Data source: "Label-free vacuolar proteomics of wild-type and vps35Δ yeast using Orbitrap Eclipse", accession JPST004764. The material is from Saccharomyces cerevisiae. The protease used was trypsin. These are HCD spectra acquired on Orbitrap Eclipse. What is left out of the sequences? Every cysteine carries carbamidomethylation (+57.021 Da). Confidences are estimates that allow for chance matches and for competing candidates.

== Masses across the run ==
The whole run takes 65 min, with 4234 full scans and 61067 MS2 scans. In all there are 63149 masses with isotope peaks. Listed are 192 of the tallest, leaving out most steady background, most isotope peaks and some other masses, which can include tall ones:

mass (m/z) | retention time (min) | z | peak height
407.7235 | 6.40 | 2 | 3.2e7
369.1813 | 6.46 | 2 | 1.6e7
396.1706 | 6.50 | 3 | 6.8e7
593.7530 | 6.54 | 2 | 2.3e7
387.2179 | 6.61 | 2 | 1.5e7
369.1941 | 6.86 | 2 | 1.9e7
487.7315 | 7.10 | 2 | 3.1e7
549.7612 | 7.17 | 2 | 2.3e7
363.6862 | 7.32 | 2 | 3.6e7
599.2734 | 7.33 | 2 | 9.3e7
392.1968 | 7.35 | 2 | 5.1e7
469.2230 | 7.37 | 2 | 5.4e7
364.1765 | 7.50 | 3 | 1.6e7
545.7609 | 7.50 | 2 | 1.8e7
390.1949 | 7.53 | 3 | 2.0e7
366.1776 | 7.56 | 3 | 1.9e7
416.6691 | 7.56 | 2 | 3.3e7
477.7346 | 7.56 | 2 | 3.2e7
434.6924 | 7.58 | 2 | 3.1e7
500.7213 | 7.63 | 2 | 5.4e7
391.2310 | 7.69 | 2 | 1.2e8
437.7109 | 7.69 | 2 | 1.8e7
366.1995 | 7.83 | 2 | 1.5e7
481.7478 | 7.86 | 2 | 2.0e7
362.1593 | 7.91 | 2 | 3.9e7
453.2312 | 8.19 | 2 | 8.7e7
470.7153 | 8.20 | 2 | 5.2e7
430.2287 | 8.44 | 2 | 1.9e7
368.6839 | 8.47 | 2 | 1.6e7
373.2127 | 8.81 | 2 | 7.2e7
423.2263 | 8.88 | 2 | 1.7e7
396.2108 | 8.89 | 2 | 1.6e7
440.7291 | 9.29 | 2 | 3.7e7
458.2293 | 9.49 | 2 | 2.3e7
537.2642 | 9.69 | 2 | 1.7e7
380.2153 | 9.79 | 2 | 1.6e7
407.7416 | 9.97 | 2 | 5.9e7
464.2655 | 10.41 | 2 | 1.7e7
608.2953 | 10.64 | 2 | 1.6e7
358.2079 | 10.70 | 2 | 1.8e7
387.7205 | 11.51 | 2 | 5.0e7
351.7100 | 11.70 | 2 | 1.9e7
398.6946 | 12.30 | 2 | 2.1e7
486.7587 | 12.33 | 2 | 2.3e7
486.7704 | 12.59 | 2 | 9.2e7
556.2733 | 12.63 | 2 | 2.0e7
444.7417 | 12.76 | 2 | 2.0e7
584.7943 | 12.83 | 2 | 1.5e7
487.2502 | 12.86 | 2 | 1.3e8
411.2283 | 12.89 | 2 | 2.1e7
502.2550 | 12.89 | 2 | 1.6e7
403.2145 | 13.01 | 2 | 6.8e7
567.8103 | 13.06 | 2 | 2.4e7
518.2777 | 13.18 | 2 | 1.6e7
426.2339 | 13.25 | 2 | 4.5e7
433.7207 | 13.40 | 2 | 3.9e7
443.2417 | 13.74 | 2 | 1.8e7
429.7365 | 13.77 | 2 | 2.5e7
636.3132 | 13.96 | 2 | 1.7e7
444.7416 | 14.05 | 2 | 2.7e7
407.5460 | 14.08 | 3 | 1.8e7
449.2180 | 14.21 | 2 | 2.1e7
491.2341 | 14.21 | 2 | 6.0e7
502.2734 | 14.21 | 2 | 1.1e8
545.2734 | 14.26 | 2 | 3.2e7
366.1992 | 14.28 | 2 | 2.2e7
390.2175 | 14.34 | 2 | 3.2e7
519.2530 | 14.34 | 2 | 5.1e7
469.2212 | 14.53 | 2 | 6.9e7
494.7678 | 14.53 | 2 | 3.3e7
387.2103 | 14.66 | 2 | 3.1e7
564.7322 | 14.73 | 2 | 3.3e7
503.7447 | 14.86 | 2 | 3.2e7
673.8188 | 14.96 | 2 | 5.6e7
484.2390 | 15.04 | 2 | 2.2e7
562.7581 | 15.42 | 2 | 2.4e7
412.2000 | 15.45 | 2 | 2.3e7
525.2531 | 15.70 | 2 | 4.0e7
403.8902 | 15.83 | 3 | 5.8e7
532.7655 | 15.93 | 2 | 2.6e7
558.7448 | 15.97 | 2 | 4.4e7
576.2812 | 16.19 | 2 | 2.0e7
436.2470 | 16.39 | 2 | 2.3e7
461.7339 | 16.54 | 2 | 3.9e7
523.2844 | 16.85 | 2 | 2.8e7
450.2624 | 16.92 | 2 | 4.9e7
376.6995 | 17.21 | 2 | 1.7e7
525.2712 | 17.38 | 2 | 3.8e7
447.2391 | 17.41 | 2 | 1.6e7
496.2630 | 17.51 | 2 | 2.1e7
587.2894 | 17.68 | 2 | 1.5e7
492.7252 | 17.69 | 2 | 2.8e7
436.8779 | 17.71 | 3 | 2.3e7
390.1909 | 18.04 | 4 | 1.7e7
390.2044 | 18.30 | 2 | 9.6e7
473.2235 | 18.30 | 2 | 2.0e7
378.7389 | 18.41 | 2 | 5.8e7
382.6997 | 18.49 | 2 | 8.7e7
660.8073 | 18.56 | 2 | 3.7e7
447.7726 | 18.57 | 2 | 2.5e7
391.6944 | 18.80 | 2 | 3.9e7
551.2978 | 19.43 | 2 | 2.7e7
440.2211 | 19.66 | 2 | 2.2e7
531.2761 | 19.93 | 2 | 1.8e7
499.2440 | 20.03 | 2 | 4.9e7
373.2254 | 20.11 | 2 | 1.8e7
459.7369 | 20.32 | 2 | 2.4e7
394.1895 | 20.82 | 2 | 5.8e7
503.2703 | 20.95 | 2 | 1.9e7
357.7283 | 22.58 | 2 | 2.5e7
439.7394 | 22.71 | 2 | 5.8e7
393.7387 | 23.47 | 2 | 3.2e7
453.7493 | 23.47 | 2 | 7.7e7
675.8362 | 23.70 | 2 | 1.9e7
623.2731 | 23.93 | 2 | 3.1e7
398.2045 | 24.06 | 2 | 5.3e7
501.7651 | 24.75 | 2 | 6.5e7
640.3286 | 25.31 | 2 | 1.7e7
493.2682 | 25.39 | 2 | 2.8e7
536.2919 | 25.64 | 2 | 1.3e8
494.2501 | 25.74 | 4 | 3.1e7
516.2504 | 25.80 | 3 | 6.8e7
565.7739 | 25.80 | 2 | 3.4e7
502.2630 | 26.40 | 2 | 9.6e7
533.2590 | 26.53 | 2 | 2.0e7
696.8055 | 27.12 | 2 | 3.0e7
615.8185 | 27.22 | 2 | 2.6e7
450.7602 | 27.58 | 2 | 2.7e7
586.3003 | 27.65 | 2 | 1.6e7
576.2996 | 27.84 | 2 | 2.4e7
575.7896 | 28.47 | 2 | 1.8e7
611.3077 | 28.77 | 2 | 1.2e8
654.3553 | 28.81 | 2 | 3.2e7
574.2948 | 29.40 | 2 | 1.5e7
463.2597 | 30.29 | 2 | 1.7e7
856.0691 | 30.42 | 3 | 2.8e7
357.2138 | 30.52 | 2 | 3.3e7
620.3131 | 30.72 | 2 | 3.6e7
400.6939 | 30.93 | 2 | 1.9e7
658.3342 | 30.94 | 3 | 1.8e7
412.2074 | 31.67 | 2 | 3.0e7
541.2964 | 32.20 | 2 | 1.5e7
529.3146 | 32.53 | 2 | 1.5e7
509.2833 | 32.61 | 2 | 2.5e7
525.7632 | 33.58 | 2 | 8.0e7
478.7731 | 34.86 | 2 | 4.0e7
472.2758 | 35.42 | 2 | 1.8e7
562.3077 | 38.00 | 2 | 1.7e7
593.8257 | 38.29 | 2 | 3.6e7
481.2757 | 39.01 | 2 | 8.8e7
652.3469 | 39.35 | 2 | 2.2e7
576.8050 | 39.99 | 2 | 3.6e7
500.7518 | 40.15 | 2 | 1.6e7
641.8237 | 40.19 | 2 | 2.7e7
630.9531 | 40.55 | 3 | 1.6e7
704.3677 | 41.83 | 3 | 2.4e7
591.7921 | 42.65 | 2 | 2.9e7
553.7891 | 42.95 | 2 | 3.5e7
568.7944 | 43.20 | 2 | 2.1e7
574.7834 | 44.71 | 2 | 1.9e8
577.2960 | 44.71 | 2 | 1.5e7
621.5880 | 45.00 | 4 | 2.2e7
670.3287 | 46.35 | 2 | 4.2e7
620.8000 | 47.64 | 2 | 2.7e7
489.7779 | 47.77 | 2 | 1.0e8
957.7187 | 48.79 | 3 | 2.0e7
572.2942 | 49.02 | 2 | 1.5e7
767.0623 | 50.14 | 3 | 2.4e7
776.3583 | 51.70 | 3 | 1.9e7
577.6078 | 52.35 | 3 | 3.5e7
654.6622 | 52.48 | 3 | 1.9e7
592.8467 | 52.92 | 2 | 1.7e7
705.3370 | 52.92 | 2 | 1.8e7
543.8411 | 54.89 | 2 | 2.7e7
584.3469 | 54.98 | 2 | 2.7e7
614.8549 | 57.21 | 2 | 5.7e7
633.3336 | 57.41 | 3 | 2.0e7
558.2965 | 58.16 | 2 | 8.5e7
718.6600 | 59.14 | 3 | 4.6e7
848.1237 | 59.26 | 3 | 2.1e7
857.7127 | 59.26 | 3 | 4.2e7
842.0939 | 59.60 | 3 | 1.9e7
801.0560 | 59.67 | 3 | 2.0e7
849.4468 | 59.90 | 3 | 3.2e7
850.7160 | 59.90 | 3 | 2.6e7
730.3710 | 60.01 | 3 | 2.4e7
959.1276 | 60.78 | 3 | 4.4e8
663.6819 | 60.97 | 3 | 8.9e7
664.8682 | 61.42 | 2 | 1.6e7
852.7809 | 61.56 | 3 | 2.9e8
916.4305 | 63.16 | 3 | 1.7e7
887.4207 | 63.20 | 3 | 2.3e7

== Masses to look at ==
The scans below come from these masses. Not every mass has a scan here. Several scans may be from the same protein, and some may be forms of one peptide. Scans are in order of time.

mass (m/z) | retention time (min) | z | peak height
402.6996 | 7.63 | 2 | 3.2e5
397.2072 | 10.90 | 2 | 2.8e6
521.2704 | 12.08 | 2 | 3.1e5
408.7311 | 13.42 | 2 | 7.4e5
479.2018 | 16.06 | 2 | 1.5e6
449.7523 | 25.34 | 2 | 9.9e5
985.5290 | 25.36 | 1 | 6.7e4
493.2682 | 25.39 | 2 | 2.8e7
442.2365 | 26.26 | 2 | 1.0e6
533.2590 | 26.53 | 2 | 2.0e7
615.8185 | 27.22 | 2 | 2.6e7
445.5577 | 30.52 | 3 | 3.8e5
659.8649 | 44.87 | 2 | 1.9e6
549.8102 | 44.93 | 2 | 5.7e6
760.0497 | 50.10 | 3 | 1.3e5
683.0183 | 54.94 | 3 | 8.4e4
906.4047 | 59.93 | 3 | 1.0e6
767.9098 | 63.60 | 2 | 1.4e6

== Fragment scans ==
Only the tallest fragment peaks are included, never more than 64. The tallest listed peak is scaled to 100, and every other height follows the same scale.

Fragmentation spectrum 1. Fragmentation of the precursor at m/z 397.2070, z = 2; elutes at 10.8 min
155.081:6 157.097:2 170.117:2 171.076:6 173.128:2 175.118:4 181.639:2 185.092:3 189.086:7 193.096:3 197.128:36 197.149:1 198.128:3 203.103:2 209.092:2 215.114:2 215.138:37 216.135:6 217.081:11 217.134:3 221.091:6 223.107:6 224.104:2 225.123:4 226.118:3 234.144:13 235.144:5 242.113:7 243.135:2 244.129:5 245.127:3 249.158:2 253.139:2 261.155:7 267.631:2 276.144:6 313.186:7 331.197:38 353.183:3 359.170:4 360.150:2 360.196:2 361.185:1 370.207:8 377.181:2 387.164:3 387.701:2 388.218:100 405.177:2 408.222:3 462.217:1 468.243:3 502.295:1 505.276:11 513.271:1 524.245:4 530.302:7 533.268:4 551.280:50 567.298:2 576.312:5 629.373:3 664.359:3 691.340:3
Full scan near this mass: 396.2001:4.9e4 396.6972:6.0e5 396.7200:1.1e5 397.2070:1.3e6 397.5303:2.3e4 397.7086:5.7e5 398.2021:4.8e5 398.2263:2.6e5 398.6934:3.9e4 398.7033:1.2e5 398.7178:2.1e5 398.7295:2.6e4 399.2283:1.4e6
Best match: ELYGPSK (prob. 99%)
Protein: V-type proton ATPase subunit E (VMA4, P22203)
Labelled peaks:
155.081 6 int. GP
157.097 2 int. PS-CO
170.117 2 ?
171.076 6 ?
173.128 2 ?
175.118 4 ?
181.639 2 ?
185.092 3 int. PS
189.086 7 ?
193.096 3 int. YG-CO
197.128 36 ?
197.149 1 ?
198.128 3 ?
203.103 2 ?
209.092 2 ?
215.114 2 ?
215.138 37 a2
216.135 6 y2-H2O
217.081 11 ?
217.134 3 ?
221.091 6 int. YG
223.107 6 ?
224.104 2 int. GPS-H2O
225.123 4 b2-H2O
226.118 3 ?
234.144 13 y2
235.144 5 ?
242.113 7 int. GPS
243.135 2 b2
244.129 5 ?
245.127 3 ?
249.158 2 ?
253.139 2 ?
261.155 7 ?
267.631 2 y5-NH3²⁺
276.144 6 y5²⁺
313.186 7 y3-H2O
331.197 38 y3
353.183 3 ?
359.170 4 ?
360.150 2 ?
360.196 2 ?
361.185 1 ?
370.207 8 y4-H2O
377.181 2 ?
387.164 3 ?
387.701 2 ?
388.218 100 y4
405.177 2 int. YGPS
408.222 3 ?
462.217 1 ?
468.243 3 ?
502.295 1 ?
505.276 11 ?
513.271 1 ?
524.245 4 ?
530.302 7 ?
533.268 4 y5-H2O
551.280 50 y5
567.298 2 ?
576.312 5 ?
629.373 3 ?
664.359 3 y6
691.340 3 ?

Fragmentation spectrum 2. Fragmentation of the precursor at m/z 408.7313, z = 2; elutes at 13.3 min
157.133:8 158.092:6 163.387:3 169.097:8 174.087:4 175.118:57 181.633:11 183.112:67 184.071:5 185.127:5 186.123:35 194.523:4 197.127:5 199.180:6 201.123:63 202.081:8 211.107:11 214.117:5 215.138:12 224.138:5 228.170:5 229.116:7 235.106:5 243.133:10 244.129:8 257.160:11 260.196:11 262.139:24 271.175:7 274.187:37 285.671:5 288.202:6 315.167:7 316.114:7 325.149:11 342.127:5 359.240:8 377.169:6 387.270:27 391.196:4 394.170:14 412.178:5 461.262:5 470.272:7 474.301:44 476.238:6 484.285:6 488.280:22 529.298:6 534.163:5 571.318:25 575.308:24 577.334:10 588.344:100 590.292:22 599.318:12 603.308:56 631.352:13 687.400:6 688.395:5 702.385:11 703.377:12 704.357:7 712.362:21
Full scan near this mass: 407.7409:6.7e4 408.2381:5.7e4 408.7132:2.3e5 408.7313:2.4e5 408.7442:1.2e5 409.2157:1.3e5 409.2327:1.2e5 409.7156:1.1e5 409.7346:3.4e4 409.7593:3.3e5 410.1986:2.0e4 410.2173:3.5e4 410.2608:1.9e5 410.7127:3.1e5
Best match: EVNSLVR (prob. 95%)
Protein: Vacuolar protein-sorting-associated protein 24 (VPS24, P36095)
Labelled peaks:
157.133 8 ?
158.092 6 y1-NH3
163.387 3 ?
169.097 8 ?
174.087 4 int. NS-CO
175.118 57 y1
181.633 11 ?
183.112 67 ?
184.071 5 int. NS-H2O
185.127 5 ?
186.123 35 int. VN-CO
194.523 4 ?
197.127 5 ?
199.180 6 ?
201.123 63 a2
202.081 8 int. NS
211.107 11 b2-H2O
214.117 5 int. VN
215.138 12 ?
224.138 5 ?
228.170 5 ?
229.116 7 b2
235.106 5 ?
243.133 10 ?
244.129 8 ?
257.160 11 y2-NH3
260.196 11 ?
262.139 24 ?
271.175 7 ?
274.187 37 y2
285.671 5 y5-H2O²⁺
288.202 6 ?
315.167 7 a3
316.114 7 ?
325.149 11 b3-H2O
342.127 5 ?
359.240 8 ?
377.169 6 ?
387.270 27 y3
391.196 4 ?
394.170 14 ?
412.178 5 b4-H2O
461.262 5 ?
470.272 7 ?
474.301 44 y4
476.238 6 ?
484.285 6 ?
488.280 22 ?
529.298 6 ?
534.163 5 ?
571.318 25 y5-NH3
575.308 24 ?
577.334 10 ?
588.344 100 y5
590.292 22 ?
599.318 12 ?
603.308 56 ?
631.352 13 ?
687.400 6 ?
688.395 5 ?
702.385 11 ?
703.377 12 ?
704.357 7 ?
712.362 21 ?

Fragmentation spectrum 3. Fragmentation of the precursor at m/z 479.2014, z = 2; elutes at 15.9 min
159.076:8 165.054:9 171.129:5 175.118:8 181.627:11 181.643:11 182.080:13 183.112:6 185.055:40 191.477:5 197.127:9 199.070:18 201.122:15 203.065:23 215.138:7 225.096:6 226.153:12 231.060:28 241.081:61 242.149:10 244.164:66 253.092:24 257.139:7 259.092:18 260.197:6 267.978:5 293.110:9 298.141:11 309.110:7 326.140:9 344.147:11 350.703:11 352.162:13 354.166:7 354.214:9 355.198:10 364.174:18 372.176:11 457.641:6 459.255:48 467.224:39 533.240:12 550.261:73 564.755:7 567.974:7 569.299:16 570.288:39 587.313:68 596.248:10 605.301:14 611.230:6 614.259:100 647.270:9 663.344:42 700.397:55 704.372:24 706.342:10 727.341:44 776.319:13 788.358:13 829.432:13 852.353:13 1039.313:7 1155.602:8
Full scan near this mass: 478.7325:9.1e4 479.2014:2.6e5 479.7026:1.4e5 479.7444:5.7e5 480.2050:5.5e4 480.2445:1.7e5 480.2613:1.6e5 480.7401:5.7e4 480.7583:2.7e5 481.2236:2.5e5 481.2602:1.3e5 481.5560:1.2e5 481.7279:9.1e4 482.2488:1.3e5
Best match: DDIM(ox)REY (prob. 98%)
Protein: V-type proton ATPase subunit E (VMA4, P22203)
Labelled peaks:
159.076 8 ?
165.054 9 ?
171.129 5 ?
175.118 8 ?
181.627 11 ?
181.643 11 ?
182.080 13 y1
183.112 6 ?
185.055 40 ?
191.477 5 ?
197.127 9 ?
199.070 18 ?
201.122 15 ?
203.065 23 a2
215.138 7 ?
225.096 6 ?
226.153 12 ?
231.060 28 b2
241.081 61 ?
242.149 10 ?
244.164 66 ?
253.092 24 ?
257.139 7 ?
259.092 18 ?
260.197 6 ?
267.978 5 ?
293.110 9 y2-H2O
298.141 11 ?
309.110 7 ?
326.140 9 ?
344.147 11 b3
350.703 11 ?
352.162 13 ?
354.166 7 ?
354.214 9 ?
355.198 10 ?
364.174 18 y5²⁺
372.176 11 ?
457.641 6 ?
459.255 48 ?
467.224 39 y3
533.240 12 ?
550.261 73 y4-CH4SO
564.755 7 ?
567.974 7 ?
569.299 16 ?
570.288 39 ?
587.313 68 ?
596.248 10 y4-H2O
605.301 14 ?
611.230 6 ?
614.259 100 y4
647.270 9 b5
663.344 42 y5-CH4SO
700.397 55 ?
704.372 24 ?
706.342 10 ?
727.341 44 y5
776.319 13 b6
788.358 13 ?
829.432 13 ?
852.353 13 ?
1039.313 7 ?
1155.602 8 ?

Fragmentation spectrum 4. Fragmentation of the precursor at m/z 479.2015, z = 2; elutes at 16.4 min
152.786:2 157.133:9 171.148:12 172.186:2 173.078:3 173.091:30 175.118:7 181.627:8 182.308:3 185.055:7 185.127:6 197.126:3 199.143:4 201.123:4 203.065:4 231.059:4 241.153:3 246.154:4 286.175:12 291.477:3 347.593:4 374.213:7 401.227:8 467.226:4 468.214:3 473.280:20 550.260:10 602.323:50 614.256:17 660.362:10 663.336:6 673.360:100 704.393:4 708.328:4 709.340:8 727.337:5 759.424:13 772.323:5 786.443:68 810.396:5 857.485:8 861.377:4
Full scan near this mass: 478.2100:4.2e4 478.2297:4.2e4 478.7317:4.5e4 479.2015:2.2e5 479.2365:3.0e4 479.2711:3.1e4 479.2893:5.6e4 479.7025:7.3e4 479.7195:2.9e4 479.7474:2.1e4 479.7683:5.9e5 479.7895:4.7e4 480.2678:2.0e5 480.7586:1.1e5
Same precursor as scan 3 and at about the same time. Shared peaks include scan 3's b2, y3, y4 and y5.
Best match: DDIM(ox)REY (prob. 55%)
Protein: V-type proton ATPase subunit E (VMA4, P22203), if the peptide is right
Labelled peaks:
152.786 2 ?
157.133 9 ?
171.148 12 ?
172.186 2 ?
173.078 3 ?
173.091 30 ?
175.118 7 ?
181.627 8 ?
182.308 3 ?
185.055 7 ?
185.127 6 ?
197.126 3 ?
199.143 4 ?
201.123 4 ?
203.065 4 a2
231.059 4 b2
241.153 3 ?
246.154 4 ?
286.175 12 ?
291.477 3 ?
347.593 4 ?
374.213 7 ?
401.227 8 ?
467.226 4 y3
468.214 3 ?
473.280 20 ?
550.260 10 y4-CH4SO
602.323 50 ?
614.256 17 y4
660.362 10 ?
663.336 6 ?
673.360 100 ?
704.393 4 ?
708.328 4 ?
709.340 8 y5-H2O
727.337 5 y5
759.424 13 ?
772.323 5 ?
786.443 68 ?
810.396 5 ?
857.485 8 ?
861.377 4 ?

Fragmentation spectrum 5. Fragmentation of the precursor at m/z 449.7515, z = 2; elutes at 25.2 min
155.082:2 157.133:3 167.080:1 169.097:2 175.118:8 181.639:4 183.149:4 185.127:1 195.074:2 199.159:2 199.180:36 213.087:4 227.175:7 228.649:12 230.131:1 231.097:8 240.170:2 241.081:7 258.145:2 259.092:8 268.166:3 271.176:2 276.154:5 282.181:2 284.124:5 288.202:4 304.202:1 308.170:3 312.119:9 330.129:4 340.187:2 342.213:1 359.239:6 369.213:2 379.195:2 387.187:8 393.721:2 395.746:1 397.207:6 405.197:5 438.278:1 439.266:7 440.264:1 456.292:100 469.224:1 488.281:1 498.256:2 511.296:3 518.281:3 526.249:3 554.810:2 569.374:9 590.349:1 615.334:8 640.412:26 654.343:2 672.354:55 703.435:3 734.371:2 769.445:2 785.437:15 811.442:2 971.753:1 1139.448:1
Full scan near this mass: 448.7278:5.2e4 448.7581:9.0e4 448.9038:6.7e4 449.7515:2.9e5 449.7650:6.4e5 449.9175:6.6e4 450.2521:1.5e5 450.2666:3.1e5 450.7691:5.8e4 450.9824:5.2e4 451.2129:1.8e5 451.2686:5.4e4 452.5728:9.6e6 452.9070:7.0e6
Best match: EEALPAIR (prob. 99%)
Protein: V-type proton ATPase subunit E (VMA4, P22203)
Labelled peaks:
155.082 2 ?
157.133 3 int. AL-CO
167.080 1 ?
169.097 2 int. PA
175.118 8 y1
181.639 4 ?
183.149 4 ?
185.127 1 int. AL
195.074 2 ?
199.159 2 ?
199.180 36 ?
213.087 4 ?
227.175 7 ?
228.649 12 y4²⁺
230.131 1 ?
231.097 8 a2
240.170 2 ?
241.081 7 b2-H2O
258.145 2 ?
259.092 8 b2
268.166 3 ?
271.176 2 y2-NH3
276.154 5 ?
282.181 2 int. ALP
284.124 5 ?
288.202 4 y2
304.202 1 ?
308.170 3 ?
312.119 9 b3-H2O
330.129 4 b3
340.187 2 ?
342.213 1 y3-NH3
359.239 6 y3
369.213 2 ?
379.195 2 ?
387.187 8 ?
393.721 2 ?
395.746 1 ?
397.207 6 ?
405.197 5 ?
438.278 1 y4-H2O
439.266 7 y4-NH3
440.264 1 ?
456.292 100 y4
469.224 1 ?
488.281 1 ?
498.256 2 ?
511.296 3 ?
518.281 3 ?
526.249 3 ?
554.810 2 ?
569.374 9 y5
590.349 1 ?
615.334 8 ?
640.412 26 y6
654.343 2 ?
672.354 55 ?
703.435 3 ?
734.371 2 ?
769.445 2 ?
785.437 15 ?
811.442 2 ?
971.753 1 ?
1139.448 1 ?

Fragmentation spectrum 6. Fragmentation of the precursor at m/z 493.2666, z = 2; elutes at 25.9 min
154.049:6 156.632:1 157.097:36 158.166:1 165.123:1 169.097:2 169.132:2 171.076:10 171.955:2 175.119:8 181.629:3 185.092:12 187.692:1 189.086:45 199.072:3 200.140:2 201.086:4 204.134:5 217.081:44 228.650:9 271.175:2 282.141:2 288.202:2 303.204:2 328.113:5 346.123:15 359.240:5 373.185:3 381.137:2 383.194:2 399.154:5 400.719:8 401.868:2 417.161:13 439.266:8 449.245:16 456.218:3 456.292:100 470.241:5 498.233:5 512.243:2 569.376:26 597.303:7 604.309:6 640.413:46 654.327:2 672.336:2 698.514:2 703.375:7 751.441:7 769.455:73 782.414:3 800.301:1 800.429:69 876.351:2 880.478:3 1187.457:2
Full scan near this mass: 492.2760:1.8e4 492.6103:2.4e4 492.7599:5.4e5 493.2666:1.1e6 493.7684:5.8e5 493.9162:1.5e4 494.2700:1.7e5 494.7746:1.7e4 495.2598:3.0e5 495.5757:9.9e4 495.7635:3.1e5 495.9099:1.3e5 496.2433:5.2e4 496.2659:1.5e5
Compared with scan 5, this peptide measures about 87.03 Da heavier. The peaks in common include that scan's y1, y2, y3, y4, y4²⁺, y5 and y6. Moved by the same mass: scan 5's b2 to 346.123 (b3 here), b3 to 417.161 (b4 here).
Best match: SEEALPAIR (prob. 99%)
Protein: V-type proton ATPase subunit E (VMA4, P22203)
Labelled peaks:
154.049 6 ?
156.632 1 ?
157.097 36 ?
158.166 1 ?
165.123 1 ?
169.097 2 int. PA
169.132 2 ?
171.076 10 ?
171.955 2 ?
175.119 8 y1
181.629 3 ?
185.092 12 ?
187.692 1 ?
189.086 45 a2
199.072 3 b2-H2O
200.140 2 ?
201.086 4 int. EA
204.134 5 ?
217.081 44 b2
228.650 9 y4²⁺
271.175 2 y2-NH3
282.141 2 ?
288.202 2 y2
303.204 2 ?
328.113 5 b3-H2O
346.123 15 b3
359.240 5 y3
373.185 3 ?
381.137 2 ?
383.194 2 ?
399.154 5 b4-H2O
400.719 8 ?
401.868 2 ?
417.161 13 b4
439.266 8 y4-NH3
449.245 16 ?
456.218 3 ?
456.292 100 y4
470.241 5 ?
498.233 5 ?
512.243 2 ?
569.376 26 y5
597.303 7 ?
604.309 6 ?
640.413 46 y6
654.327 2 ?
672.336 2 ?
698.514 2 ?
703.375 7 ?
751.441 7 y7-H2O
769.455 73 y7
782.414 3 ?
800.301 1 ?
800.429 69 ?
876.351 2 ?
880.478 3 ?
1187.457 2 ?

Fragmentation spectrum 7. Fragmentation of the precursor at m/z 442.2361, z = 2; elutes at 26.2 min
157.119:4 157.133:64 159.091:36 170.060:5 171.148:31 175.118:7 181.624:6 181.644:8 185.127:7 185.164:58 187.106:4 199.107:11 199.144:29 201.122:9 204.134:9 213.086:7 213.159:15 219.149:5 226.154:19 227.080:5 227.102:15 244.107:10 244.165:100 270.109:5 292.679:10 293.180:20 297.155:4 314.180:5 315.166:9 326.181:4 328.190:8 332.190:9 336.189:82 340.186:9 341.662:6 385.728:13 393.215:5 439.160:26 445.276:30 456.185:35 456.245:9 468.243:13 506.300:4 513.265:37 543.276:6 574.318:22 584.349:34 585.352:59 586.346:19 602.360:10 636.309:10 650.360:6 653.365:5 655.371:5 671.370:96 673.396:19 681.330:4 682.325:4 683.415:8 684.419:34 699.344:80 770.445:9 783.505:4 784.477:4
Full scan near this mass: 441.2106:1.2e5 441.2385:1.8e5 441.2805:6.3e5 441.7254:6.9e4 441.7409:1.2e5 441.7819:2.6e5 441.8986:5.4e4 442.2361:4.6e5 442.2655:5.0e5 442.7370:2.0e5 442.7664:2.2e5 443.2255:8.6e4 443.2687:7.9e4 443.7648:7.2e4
Best match: AIWGPDPK (prob. 95%)
Protein: Vacuolar protein-sorting-associated protein 24 (VPS24, P36095)
Labelled peaks:
157.119 4 ?
157.133 64 a2
159.091 36 immonium W
170.060 5 ?
171.148 31 ?
175.118 7 ?
181.624 6 ?
181.644 8 ?
185.127 7 b2
185.164 58 ?
187.106 4 ?
199.107 11 ?
199.144 29 ?
201.122 9 ?
204.134 9 ?
213.086 7 ?
213.159 15 ?
219.149 5 ?
226.154 19 y2-H2O
227.080 5 ?
227.102 15 ?
244.107 10 ?
244.165 100 y2
270.109 5 int. GPD
292.679 10 ?
293.180 20 ?
297.155 4 ?
314.180 5 ?
315.166 9 ?
326.181 4 ?
328.190 8 ?
332.190 9 ?
336.189 82 ?
340.186 9 ?
341.662 6 y6-NH3²⁺
385.728 13 ?
393.215 5 ?
439.160 26 ?
445.276 30 ?
456.185 35 int. WGPD
456.245 9 y4
468.243 13 ?
506.300 4 ?
513.265 37 y5
543.276 6 ?
574.318 22 ?
584.349 34 ?
585.352 59 ?
586.346 19 ?
602.360 10 ?
636.309 10 ?
650.360 6 ?
653.365 5 ?
655.371 5 ?
671.370 96 ?
673.396 19 ?
681.330 4 y6-H2O
682.325 4 ?
683.415 8 ?
684.419 34 ?
699.344 80 y6
770.445 9 ?
783.505 4 ?
784.477 4 ?

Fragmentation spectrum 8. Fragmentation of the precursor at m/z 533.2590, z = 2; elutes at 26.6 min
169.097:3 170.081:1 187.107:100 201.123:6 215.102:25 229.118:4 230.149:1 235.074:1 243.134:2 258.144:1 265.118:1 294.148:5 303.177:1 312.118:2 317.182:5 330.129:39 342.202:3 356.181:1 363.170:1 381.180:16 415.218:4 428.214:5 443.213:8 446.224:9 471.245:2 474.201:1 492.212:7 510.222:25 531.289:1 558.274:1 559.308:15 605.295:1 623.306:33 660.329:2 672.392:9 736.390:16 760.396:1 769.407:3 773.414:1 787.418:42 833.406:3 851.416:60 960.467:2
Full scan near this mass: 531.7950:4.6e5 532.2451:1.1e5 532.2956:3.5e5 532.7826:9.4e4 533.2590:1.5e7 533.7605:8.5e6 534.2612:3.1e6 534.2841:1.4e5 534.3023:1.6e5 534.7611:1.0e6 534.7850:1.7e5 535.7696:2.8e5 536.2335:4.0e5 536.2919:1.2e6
Best match: DVDLIESM(ox)K (prob. 99%)
Protein: V-type proton ATPase subunit E (VMA4, P22203)
Labelled peaks:
169.097 3 ?
170.081 1 ?
187.107 100 a2
201.123 6 int. DL-CO
215.102 25 b2
229.118 4 int. DL
230.149 1 y2-CH4SO
235.074 1 int. SM(ox)
243.134 2 int. IE
258.144 1 ?
265.118 1 ?
294.148 5 y2
303.177 1 ?
312.118 2 b3-H2O
317.182 5 y3-CH4SO
330.129 39 b3
342.202 3 int. DLI
356.181 1 ?
363.170 1 y3-H2O
381.180 16 y3
415.218 4 a4
428.214 5 ?
443.213 8 b4
446.224 9 y4-CH4SO
471.245 2 int. DLIE
474.201 1 ?
492.212 7 y4-H2O
510.222 25 y4
531.289 1 ?
558.274 1 ?
559.308 15 y5-CH4SO
605.295 1 y5-H2O
623.306 33 y5
660.329 2 ?
672.392 9 y6-CH4SO
736.390 16 y6
760.396 1 ?
769.407 3 ?
773.414 1 ?
787.418 42 y7-CH4SO
833.406 3 y7-H2O
851.416 60 y7
960.467 2 ?

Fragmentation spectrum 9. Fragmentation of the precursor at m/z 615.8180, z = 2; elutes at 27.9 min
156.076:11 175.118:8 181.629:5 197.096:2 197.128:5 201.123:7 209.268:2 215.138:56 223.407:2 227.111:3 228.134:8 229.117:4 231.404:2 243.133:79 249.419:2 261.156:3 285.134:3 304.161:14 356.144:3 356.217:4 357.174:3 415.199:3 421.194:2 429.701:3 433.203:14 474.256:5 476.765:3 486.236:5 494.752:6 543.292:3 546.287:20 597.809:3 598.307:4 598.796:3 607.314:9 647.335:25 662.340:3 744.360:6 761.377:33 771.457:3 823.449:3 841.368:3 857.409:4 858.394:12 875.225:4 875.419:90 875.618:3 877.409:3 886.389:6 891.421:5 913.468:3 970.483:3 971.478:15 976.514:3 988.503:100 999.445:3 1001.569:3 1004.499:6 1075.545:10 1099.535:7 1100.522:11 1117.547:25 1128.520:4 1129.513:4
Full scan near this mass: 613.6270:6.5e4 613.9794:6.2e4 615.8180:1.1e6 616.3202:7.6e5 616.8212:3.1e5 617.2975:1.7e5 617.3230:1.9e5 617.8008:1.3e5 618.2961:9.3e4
Best match: IEINNTLEER (prob. 99%)
Protein: V-type proton ATPase subunit E (VMA4, P22203)
Labelled peaks:
156.076 11 ?
175.118 8 y1
181.629 5 ?
197.096 2 ?
197.128 5 ?
201.123 7 ?
209.268 2 ?
215.138 56 a2
223.407 2 ?
227.111 3 ?
228.134 8 int. IN
229.117 4 ?
231.404 2 ?
243.133 79 b2
249.419 2 ?
261.156 3 ?
285.134 3 ?
304.161 14 y2
356.144 3 ?
356.217 4 b3
357.174 3 int. EIN
415.199 3 ?
421.194 2 ?
429.701 3 y7-NH3²⁺
433.203 14 y3
474.256 5 ?
476.765 3 ?
486.236 5 ?
494.752 6 y8²⁺
543.292 3 ?
546.287 20 y4
597.809 3 ?
598.307 4 ?
598.796 3 ?
607.314 9 ?
647.335 25 y5
662.340 3 ?
744.360 6 ?
761.377 33 y6
771.457 3 ?
823.449 3 ?
841.368 3 ?
857.409 4 y7-H2O
858.394 12 y7-NH3
875.225 4 ?
875.419 90 y7
875.618 3 ?
877.409 3 ?
886.389 6 ?
891.421 5 ?
913.468 3 ?
970.483 3 ?
971.478 15 y8-NH3
976.514 3 ?
988.503 100 y8
999.445 3 ?
1001.569 3 ?
1004.499 6 ?
1075.545 10 ?
1099.535 7 y9-H2O
1100.522 11 y9-NH3
1117.547 25 y9
1128.520 4 ?
1129.513 4 ?

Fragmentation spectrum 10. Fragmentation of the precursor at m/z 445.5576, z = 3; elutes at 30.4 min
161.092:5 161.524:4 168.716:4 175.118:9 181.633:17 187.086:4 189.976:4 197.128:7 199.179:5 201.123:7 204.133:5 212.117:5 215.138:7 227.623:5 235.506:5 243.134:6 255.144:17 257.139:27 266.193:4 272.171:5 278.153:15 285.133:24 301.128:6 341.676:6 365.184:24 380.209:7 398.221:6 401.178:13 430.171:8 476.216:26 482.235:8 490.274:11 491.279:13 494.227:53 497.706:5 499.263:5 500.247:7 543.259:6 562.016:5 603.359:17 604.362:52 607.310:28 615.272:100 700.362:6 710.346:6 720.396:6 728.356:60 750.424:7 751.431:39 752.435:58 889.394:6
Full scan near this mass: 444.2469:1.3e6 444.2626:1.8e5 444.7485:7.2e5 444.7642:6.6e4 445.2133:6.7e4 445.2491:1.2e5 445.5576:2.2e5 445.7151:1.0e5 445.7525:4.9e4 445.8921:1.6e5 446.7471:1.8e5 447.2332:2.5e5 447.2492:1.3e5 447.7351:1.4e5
Best match: ERDVDLIESMK (prob. 99%)
Protein: V-type proton ATPase subunit E (VMA4, P22203)
Labelled peaks:
161.092 5 ?
161.524 4 ?
168.716 4 ?
175.118 9 ?
181.633 17 ?
187.086 4 ?
189.976 4 ?
197.128 7 ?
199.179 5 ?
201.123 7 ?
204.133 5 ?
212.117 5 ?
215.138 7 int. IE-CO
227.623 5 ?
235.506 5 ?
243.134 6 int. IE
255.144 17 ?
257.139 27 ?
266.193 4 ?
272.171 5 ?
278.153 15 y2
285.133 24 ?
301.128 6 ?
341.676 6 ?
365.184 24 y3
380.209 7 ?
398.221 6 ?
401.178 13 b3
430.171 8 ?
476.216 26 y4-H2O
482.235 8 b4-H2O
490.274 11 ?
491.279 13 ?
494.227 53 y4
497.706 5 ?
499.263 5 ?
500.247 7 b4
543.259 6 ?
562.016 5 ?
603.359 17 ?
604.362 52 ?
607.310 28 y5
615.272 100 b5
700.362 6 a6
710.346 6 b6-H2O
720.396 6 y6
728.356 60 b6
750.424 7 ?
751.431 39 ?
752.435 58 ?
889.394 6 ?

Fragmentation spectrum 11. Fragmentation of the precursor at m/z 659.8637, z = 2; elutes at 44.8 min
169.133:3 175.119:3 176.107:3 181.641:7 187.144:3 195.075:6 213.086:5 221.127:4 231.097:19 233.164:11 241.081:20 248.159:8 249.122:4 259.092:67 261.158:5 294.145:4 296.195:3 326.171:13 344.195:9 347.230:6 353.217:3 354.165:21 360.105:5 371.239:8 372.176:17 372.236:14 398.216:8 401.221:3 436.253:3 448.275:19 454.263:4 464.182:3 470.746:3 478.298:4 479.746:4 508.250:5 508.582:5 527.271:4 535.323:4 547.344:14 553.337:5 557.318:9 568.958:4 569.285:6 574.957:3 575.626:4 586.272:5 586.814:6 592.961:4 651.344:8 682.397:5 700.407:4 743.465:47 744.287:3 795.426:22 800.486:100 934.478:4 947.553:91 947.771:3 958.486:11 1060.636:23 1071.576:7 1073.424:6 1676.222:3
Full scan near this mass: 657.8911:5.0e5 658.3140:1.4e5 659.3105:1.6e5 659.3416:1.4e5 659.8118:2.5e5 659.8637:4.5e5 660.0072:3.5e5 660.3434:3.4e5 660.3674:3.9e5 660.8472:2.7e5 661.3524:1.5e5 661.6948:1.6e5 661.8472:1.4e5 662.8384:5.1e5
Best match: EEIFGPVVTVTK (prob. 99%)
Protein: Potassium-activated aldehyde dehydrogenase, mitochondrial (ALD4, P46367)
Labelled peaks:
169.133 3 ?
175.119 3 ?
176.107 3 ?
181.641 7 ?
187.144 3 ?
195.075 6 ?
213.086 5 ?
221.127 4 ?
231.097 19 a2
233.164 11 int. IF-CO
241.081 20 b2-H2O
248.159 8 y2
249.122 4 ?
259.092 67 b2
261.158 5 int. IF
294.145 4 ?
296.195 3 int. PVV
326.171 13 ?
344.195 9 ?
347.230 6 y3
353.217 3 int. GPVV
354.165 21 b3-H2O
360.105 5 ?
371.239 8 ?
372.176 17 b3
372.236 14 y7²⁺
398.216 8 ?
401.221 3 ?
436.253 3 ?
448.275 19 y4
454.263 4 ?
464.182 3 ?
470.746 3 ?
478.298 4 ?
479.746 4 ?
508.250 5 ?
508.582 5 ?
527.271 4 ?
535.323 4 ?
547.344 14 y5
553.337 5 ?
557.318 9 ?
568.958 4 ?
569.285 6 ?
574.957 3 ?
575.626 4 ?
586.272 5 ?
586.814 6 ?
592.961 4 ?
651.344 8 ?
682.397 5 ?
700.407 4 ?
743.465 47 y7
744.287 3 ?
795.426 22 ?
800.486 100 y8
934.478 4 ?
947.553 91 y9
947.771 3 ?
958.486 11 ?
1060.636 23 y10
1071.576 7 b10
1073.424 6 ?
1676.222 3 ?

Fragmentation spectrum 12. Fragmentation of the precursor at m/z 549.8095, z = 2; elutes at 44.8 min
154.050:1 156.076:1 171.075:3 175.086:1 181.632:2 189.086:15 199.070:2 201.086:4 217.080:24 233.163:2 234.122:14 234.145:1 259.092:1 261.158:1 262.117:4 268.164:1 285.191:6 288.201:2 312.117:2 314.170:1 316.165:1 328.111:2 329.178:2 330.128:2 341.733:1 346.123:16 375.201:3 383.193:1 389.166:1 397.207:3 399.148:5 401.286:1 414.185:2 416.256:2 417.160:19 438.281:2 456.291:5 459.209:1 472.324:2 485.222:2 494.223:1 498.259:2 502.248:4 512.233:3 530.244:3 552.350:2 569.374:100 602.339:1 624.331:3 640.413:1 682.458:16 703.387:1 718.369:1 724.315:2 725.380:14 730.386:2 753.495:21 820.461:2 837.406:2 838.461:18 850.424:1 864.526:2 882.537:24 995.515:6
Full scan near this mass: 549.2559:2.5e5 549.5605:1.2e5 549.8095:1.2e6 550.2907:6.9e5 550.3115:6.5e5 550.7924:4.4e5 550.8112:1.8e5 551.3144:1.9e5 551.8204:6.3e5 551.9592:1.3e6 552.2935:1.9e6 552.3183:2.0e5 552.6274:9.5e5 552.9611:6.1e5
Best match: LSEEALPAIR (prob. 50%)
Protein: V-type proton ATPase subunit E (VMA4, P22203), if the peptide is right
Labelled peaks:
154.050 1 ?
156.076 1 ?
171.075 3 ?
175.086 1 ?
181.632 2 ?
189.086 15 ?
199.070 2 ?
201.086 4 ?
217.080 24 ?
233.163 2 ?
234.122 14 ?
234.145 1 ?
259.092 1 ?
261.158 1 ?
262.117 4 ?
268.164 1 ?
285.191 6 y5²⁺
288.201 2 y2
312.117 2 int. EEA-H2O
314.170 1 int. EAL
316.165 1 ?
328.111 2 int. SEE-H2O
329.178 2 ?
330.128 2 int. EEA
341.733 1 ?
346.123 16 int. SEE
375.201 3 ?
383.193 1 ?
389.166 1 ?
397.207 3 ?
399.148 5 ?
401.286 1 ?
414.185 2 ?
416.256 2 ?
417.160 19 int. SEEA
438.281 2 y4-H2O
456.291 5 y4
459.209 1 b4
472.324 2 ?
485.222 2 ?
494.223 1 ?
498.259 2 ?
502.248 4 a5
512.233 3 b5-H2O
530.244 3 b5
552.350 2 y5-NH3
569.374 100 y5
602.339 1 ?
624.331 3 ?
640.413 1 y6
682.458 16 ?
703.387 1 ?
718.369 1 ?
724.315 2 ?
725.380 14 ?
730.386 2 ?
753.495 21 ?
820.461 2 ?
837.406 2 ?
838.461 18 ?
850.424 1 ?
864.526 2 ?
882.537 24 ?
995.515 6 ?

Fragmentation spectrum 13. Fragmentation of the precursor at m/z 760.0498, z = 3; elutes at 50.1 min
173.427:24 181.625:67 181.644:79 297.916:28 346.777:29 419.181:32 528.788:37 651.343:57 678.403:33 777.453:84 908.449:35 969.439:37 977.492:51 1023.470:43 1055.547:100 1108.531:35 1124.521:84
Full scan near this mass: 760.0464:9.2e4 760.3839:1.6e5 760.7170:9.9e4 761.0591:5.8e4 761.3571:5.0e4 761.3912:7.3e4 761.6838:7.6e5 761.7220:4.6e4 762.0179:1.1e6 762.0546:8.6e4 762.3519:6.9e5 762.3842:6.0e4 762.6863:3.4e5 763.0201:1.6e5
Best match: GSHGIIIVYDVTDQESFNGVK (prob. 90%)
Protein: GTP-binding protein YPT1 (YPT1, P01123)
Labelled peaks:
173.427 24 ?
181.625 67 ?
181.644 79 ?
297.916 28 ?
346.777 29 ?
419.181 32 ?
528.788 37 ?
651.343 57 y6
678.403 33 b7
777.453 84 b8
908.449 35 y8
969.439 37 ?
977.492 51 ?
1023.470 43 y9
1055.547 100 b10
1108.531 35 ?
1124.521 84 y10

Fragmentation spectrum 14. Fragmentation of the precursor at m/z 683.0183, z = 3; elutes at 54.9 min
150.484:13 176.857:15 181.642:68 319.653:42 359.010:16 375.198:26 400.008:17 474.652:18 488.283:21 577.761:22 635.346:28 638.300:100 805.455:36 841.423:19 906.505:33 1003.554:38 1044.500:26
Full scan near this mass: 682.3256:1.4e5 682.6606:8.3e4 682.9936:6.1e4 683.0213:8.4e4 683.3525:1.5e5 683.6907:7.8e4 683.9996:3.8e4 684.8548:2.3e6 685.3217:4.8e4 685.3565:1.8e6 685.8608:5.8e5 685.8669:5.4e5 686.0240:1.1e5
Best match: LPNGLEYEQPTGLFINNK (prob. 90%)
Protein: Potassium-activated aldehyde dehydrogenase, mitochondrial (ALD4, P46367)
Labelled peaks:
150.484 13 ?
176.857 15 ?
181.642 68 ?
319.653 42 ?
359.010 16 ?
375.198 26 y3
400.008 17 ?
474.652 18 ?
488.283 21 y4
577.761 22 ?
635.346 28 y5
638.300 100 ?
805.455 36 y7
841.423 19 ?
906.505 33 y8
1003.554 38 y9
1044.500 26 b9

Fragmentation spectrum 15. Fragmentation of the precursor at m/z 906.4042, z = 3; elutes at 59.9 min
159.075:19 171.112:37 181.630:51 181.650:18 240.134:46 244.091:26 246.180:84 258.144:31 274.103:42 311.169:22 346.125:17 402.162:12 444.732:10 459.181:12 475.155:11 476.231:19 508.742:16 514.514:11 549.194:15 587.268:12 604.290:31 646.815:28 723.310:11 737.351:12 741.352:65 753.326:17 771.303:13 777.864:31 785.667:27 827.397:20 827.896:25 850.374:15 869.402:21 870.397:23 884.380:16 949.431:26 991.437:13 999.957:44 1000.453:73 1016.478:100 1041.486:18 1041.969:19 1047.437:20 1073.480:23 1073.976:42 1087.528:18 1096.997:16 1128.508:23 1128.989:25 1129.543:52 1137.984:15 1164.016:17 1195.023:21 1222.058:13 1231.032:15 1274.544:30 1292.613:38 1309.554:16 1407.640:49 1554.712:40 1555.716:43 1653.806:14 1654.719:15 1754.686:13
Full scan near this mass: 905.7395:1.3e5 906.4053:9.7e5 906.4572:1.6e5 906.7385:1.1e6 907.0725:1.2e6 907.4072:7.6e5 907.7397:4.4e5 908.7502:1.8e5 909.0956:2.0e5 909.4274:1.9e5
Best match: GISADQM(ox)TDEVFDYIFQHQDDVK (prob. 99%)
Protein: Leucine--tRNA ligase, cytoplasmic (CDC60, P26637)
Labelled peaks:
159.075 19 int. SA
171.112 37 b2
181.630 51 ?
181.650 18 ?
240.134 46 b3-H2O
244.091 26 int. DQ
246.180 84 y2
258.144 31 b3
274.103 42 int. SAD
311.169 22 b4-H2O
346.125 17 int. TDE
402.162 12 int. SADQ
444.732 10 ?
459.181 12 ?
475.155 11 ?
476.231 19 y4
508.742 16 y8²⁺
514.514 11 ?
549.194 15 ?
587.268 12 y5-NH3
604.290 31 y5
646.815 28 y10²⁺
723.310 11 ?
737.351 12 ?
741.352 65 y6
753.326 17 ?
771.303 13 ?
777.864 31 y12²⁺
785.667 27 ?
827.397 20 y13²⁺
827.896 25 y13²⁺ M+1
850.374 15 ?
869.402 21 y7
870.397 23 ?
884.380 16 ?
949.431 26 y15²⁺
991.437 13 y16-NH3²⁺
999.957 44 y16²⁺
1000.453 73 y16²⁺ M+1
1016.478 100 y8
1041.486 18 ?
1041.969 19 ?
1047.437 20 ?
1073.480 23 y17²⁺
1073.976 42 y17²⁺ M+1
1087.528 18 ?
1096.997 16 ?
1128.508 23 y18-H2O²⁺
1128.989 25 y18-NH3²⁺
1129.543 52 ?
1137.984 15 ?
1164.016 17 ?
1195.023 21 y19²⁺
1222.058 13 ?
1231.032 15 ?
1274.544 30 ?
1292.613 38 y10
1309.554 16 ?
1407.640 49 y11
1554.712 40 y12
1555.716 43 y12 M+1
1653.806 14 y13
1654.719 15 ?
1754.686 13 ?

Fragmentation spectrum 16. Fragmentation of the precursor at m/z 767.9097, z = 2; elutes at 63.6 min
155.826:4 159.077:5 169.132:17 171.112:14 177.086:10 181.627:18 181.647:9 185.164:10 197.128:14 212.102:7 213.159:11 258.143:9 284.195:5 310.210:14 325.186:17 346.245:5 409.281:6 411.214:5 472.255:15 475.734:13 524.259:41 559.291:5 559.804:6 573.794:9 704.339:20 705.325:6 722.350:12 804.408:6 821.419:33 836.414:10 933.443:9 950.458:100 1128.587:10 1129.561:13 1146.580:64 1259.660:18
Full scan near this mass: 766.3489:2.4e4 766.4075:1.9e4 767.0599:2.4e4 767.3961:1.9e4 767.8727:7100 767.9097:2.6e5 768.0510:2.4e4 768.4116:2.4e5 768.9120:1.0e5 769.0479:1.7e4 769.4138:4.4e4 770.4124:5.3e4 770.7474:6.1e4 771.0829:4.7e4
Best match: NPLFSYVEPVLVAS (prob. 98%)
Protein: Large ribosomal subunit protein eL31A (RPL31A, P0C2H8) (or a close relative)
Labelled peaks:
155.826 4 ?
159.077 5 y2-H2O
169.132 17 int. PV-CO
171.112 14 int. VA
177.086 10 y2
181.627 18 ?
181.647 9 ?
185.164 10 int. VL-CO
197.128 14 int. PV
212.102 7 b2
213.159 11 int. VL
258.143 9 y3-H2O
284.195 5 int. LVA
310.210 14 int. PVL
325.186 17 b3
346.245 5 ?
409.281 6 int. PVLV
411.214 5 ?
472.255 15 b4
475.734 13 ?
524.259 41 ?
559.291 5 b5
559.804 6 ?
573.794 9 ?
704.339 20 b6-H2O
705.325 6 b6-NH3
722.350 12 b6
804.408 6 ?
821.419 33 b7
836.414 10 ?
933.443 9 b8-NH3
950.458 100 b8
1128.587 10 ?
1129.561 13 b10-NH3
1146.580 64 b10
1259.660 18 b11

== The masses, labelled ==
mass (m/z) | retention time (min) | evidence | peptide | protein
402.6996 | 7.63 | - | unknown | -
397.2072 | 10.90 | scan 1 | ELYGPSK | VMA4
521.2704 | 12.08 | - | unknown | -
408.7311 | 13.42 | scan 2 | EVNSLVR | VPS24
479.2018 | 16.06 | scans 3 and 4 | DDIM(ox)REY | VMA4
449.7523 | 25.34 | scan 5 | EEALPAIR | VMA4
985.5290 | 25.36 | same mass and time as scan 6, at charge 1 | SEEALPAIR | VMA4
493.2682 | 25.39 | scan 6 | SEEALPAIR | VMA4
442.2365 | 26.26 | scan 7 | AIWGPDPK | VPS24
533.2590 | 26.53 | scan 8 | DVDLIESM(ox)K | VMA4
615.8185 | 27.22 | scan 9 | IEINNTLEER | VMA4
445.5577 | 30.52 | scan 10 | ERDVDLIESMK | VMA4
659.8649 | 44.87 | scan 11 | EEIFGPVVTVTK | ALD4
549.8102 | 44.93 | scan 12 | LSEEALPAIR (only a guess) | VMA4, if the peptide is right
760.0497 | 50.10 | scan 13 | GSHGIIIVYDVTDQESFNGVK | YPT1
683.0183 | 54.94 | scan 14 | LPNGLEYEQPTGLFINNK | ALD4
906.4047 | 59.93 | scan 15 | GISADQM(ox)TDEVFDYIFQHQDDVK | CDC60
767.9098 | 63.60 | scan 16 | NPLFSYVEPVLVAS | RPL31A (or a close relative)

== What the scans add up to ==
- Scans 1, 3, 5, 6, 8, 9 and 10: 7 peptides of V-type proton ATPase subunit E (VMA4, P22203). These scans cover residues 143-160, 197-206, 211-219 and 221-227 of its 233 residues. Scans 4 and 12 may belong here too.
- Scans 2 and 7: 2 peptides of Vacuolar protein-sorting-associated protein 24 (VPS24, P36095). These scans cover residues 7-14 and 114-120 of its 224 residues.
- Scans 11 and 14: 2 peptides of Potassium-activated aldehyde dehydrogenase, mitochondrial (ALD4, P46367). These scans cover residues 35-52 and 420-431 of its 519 residues.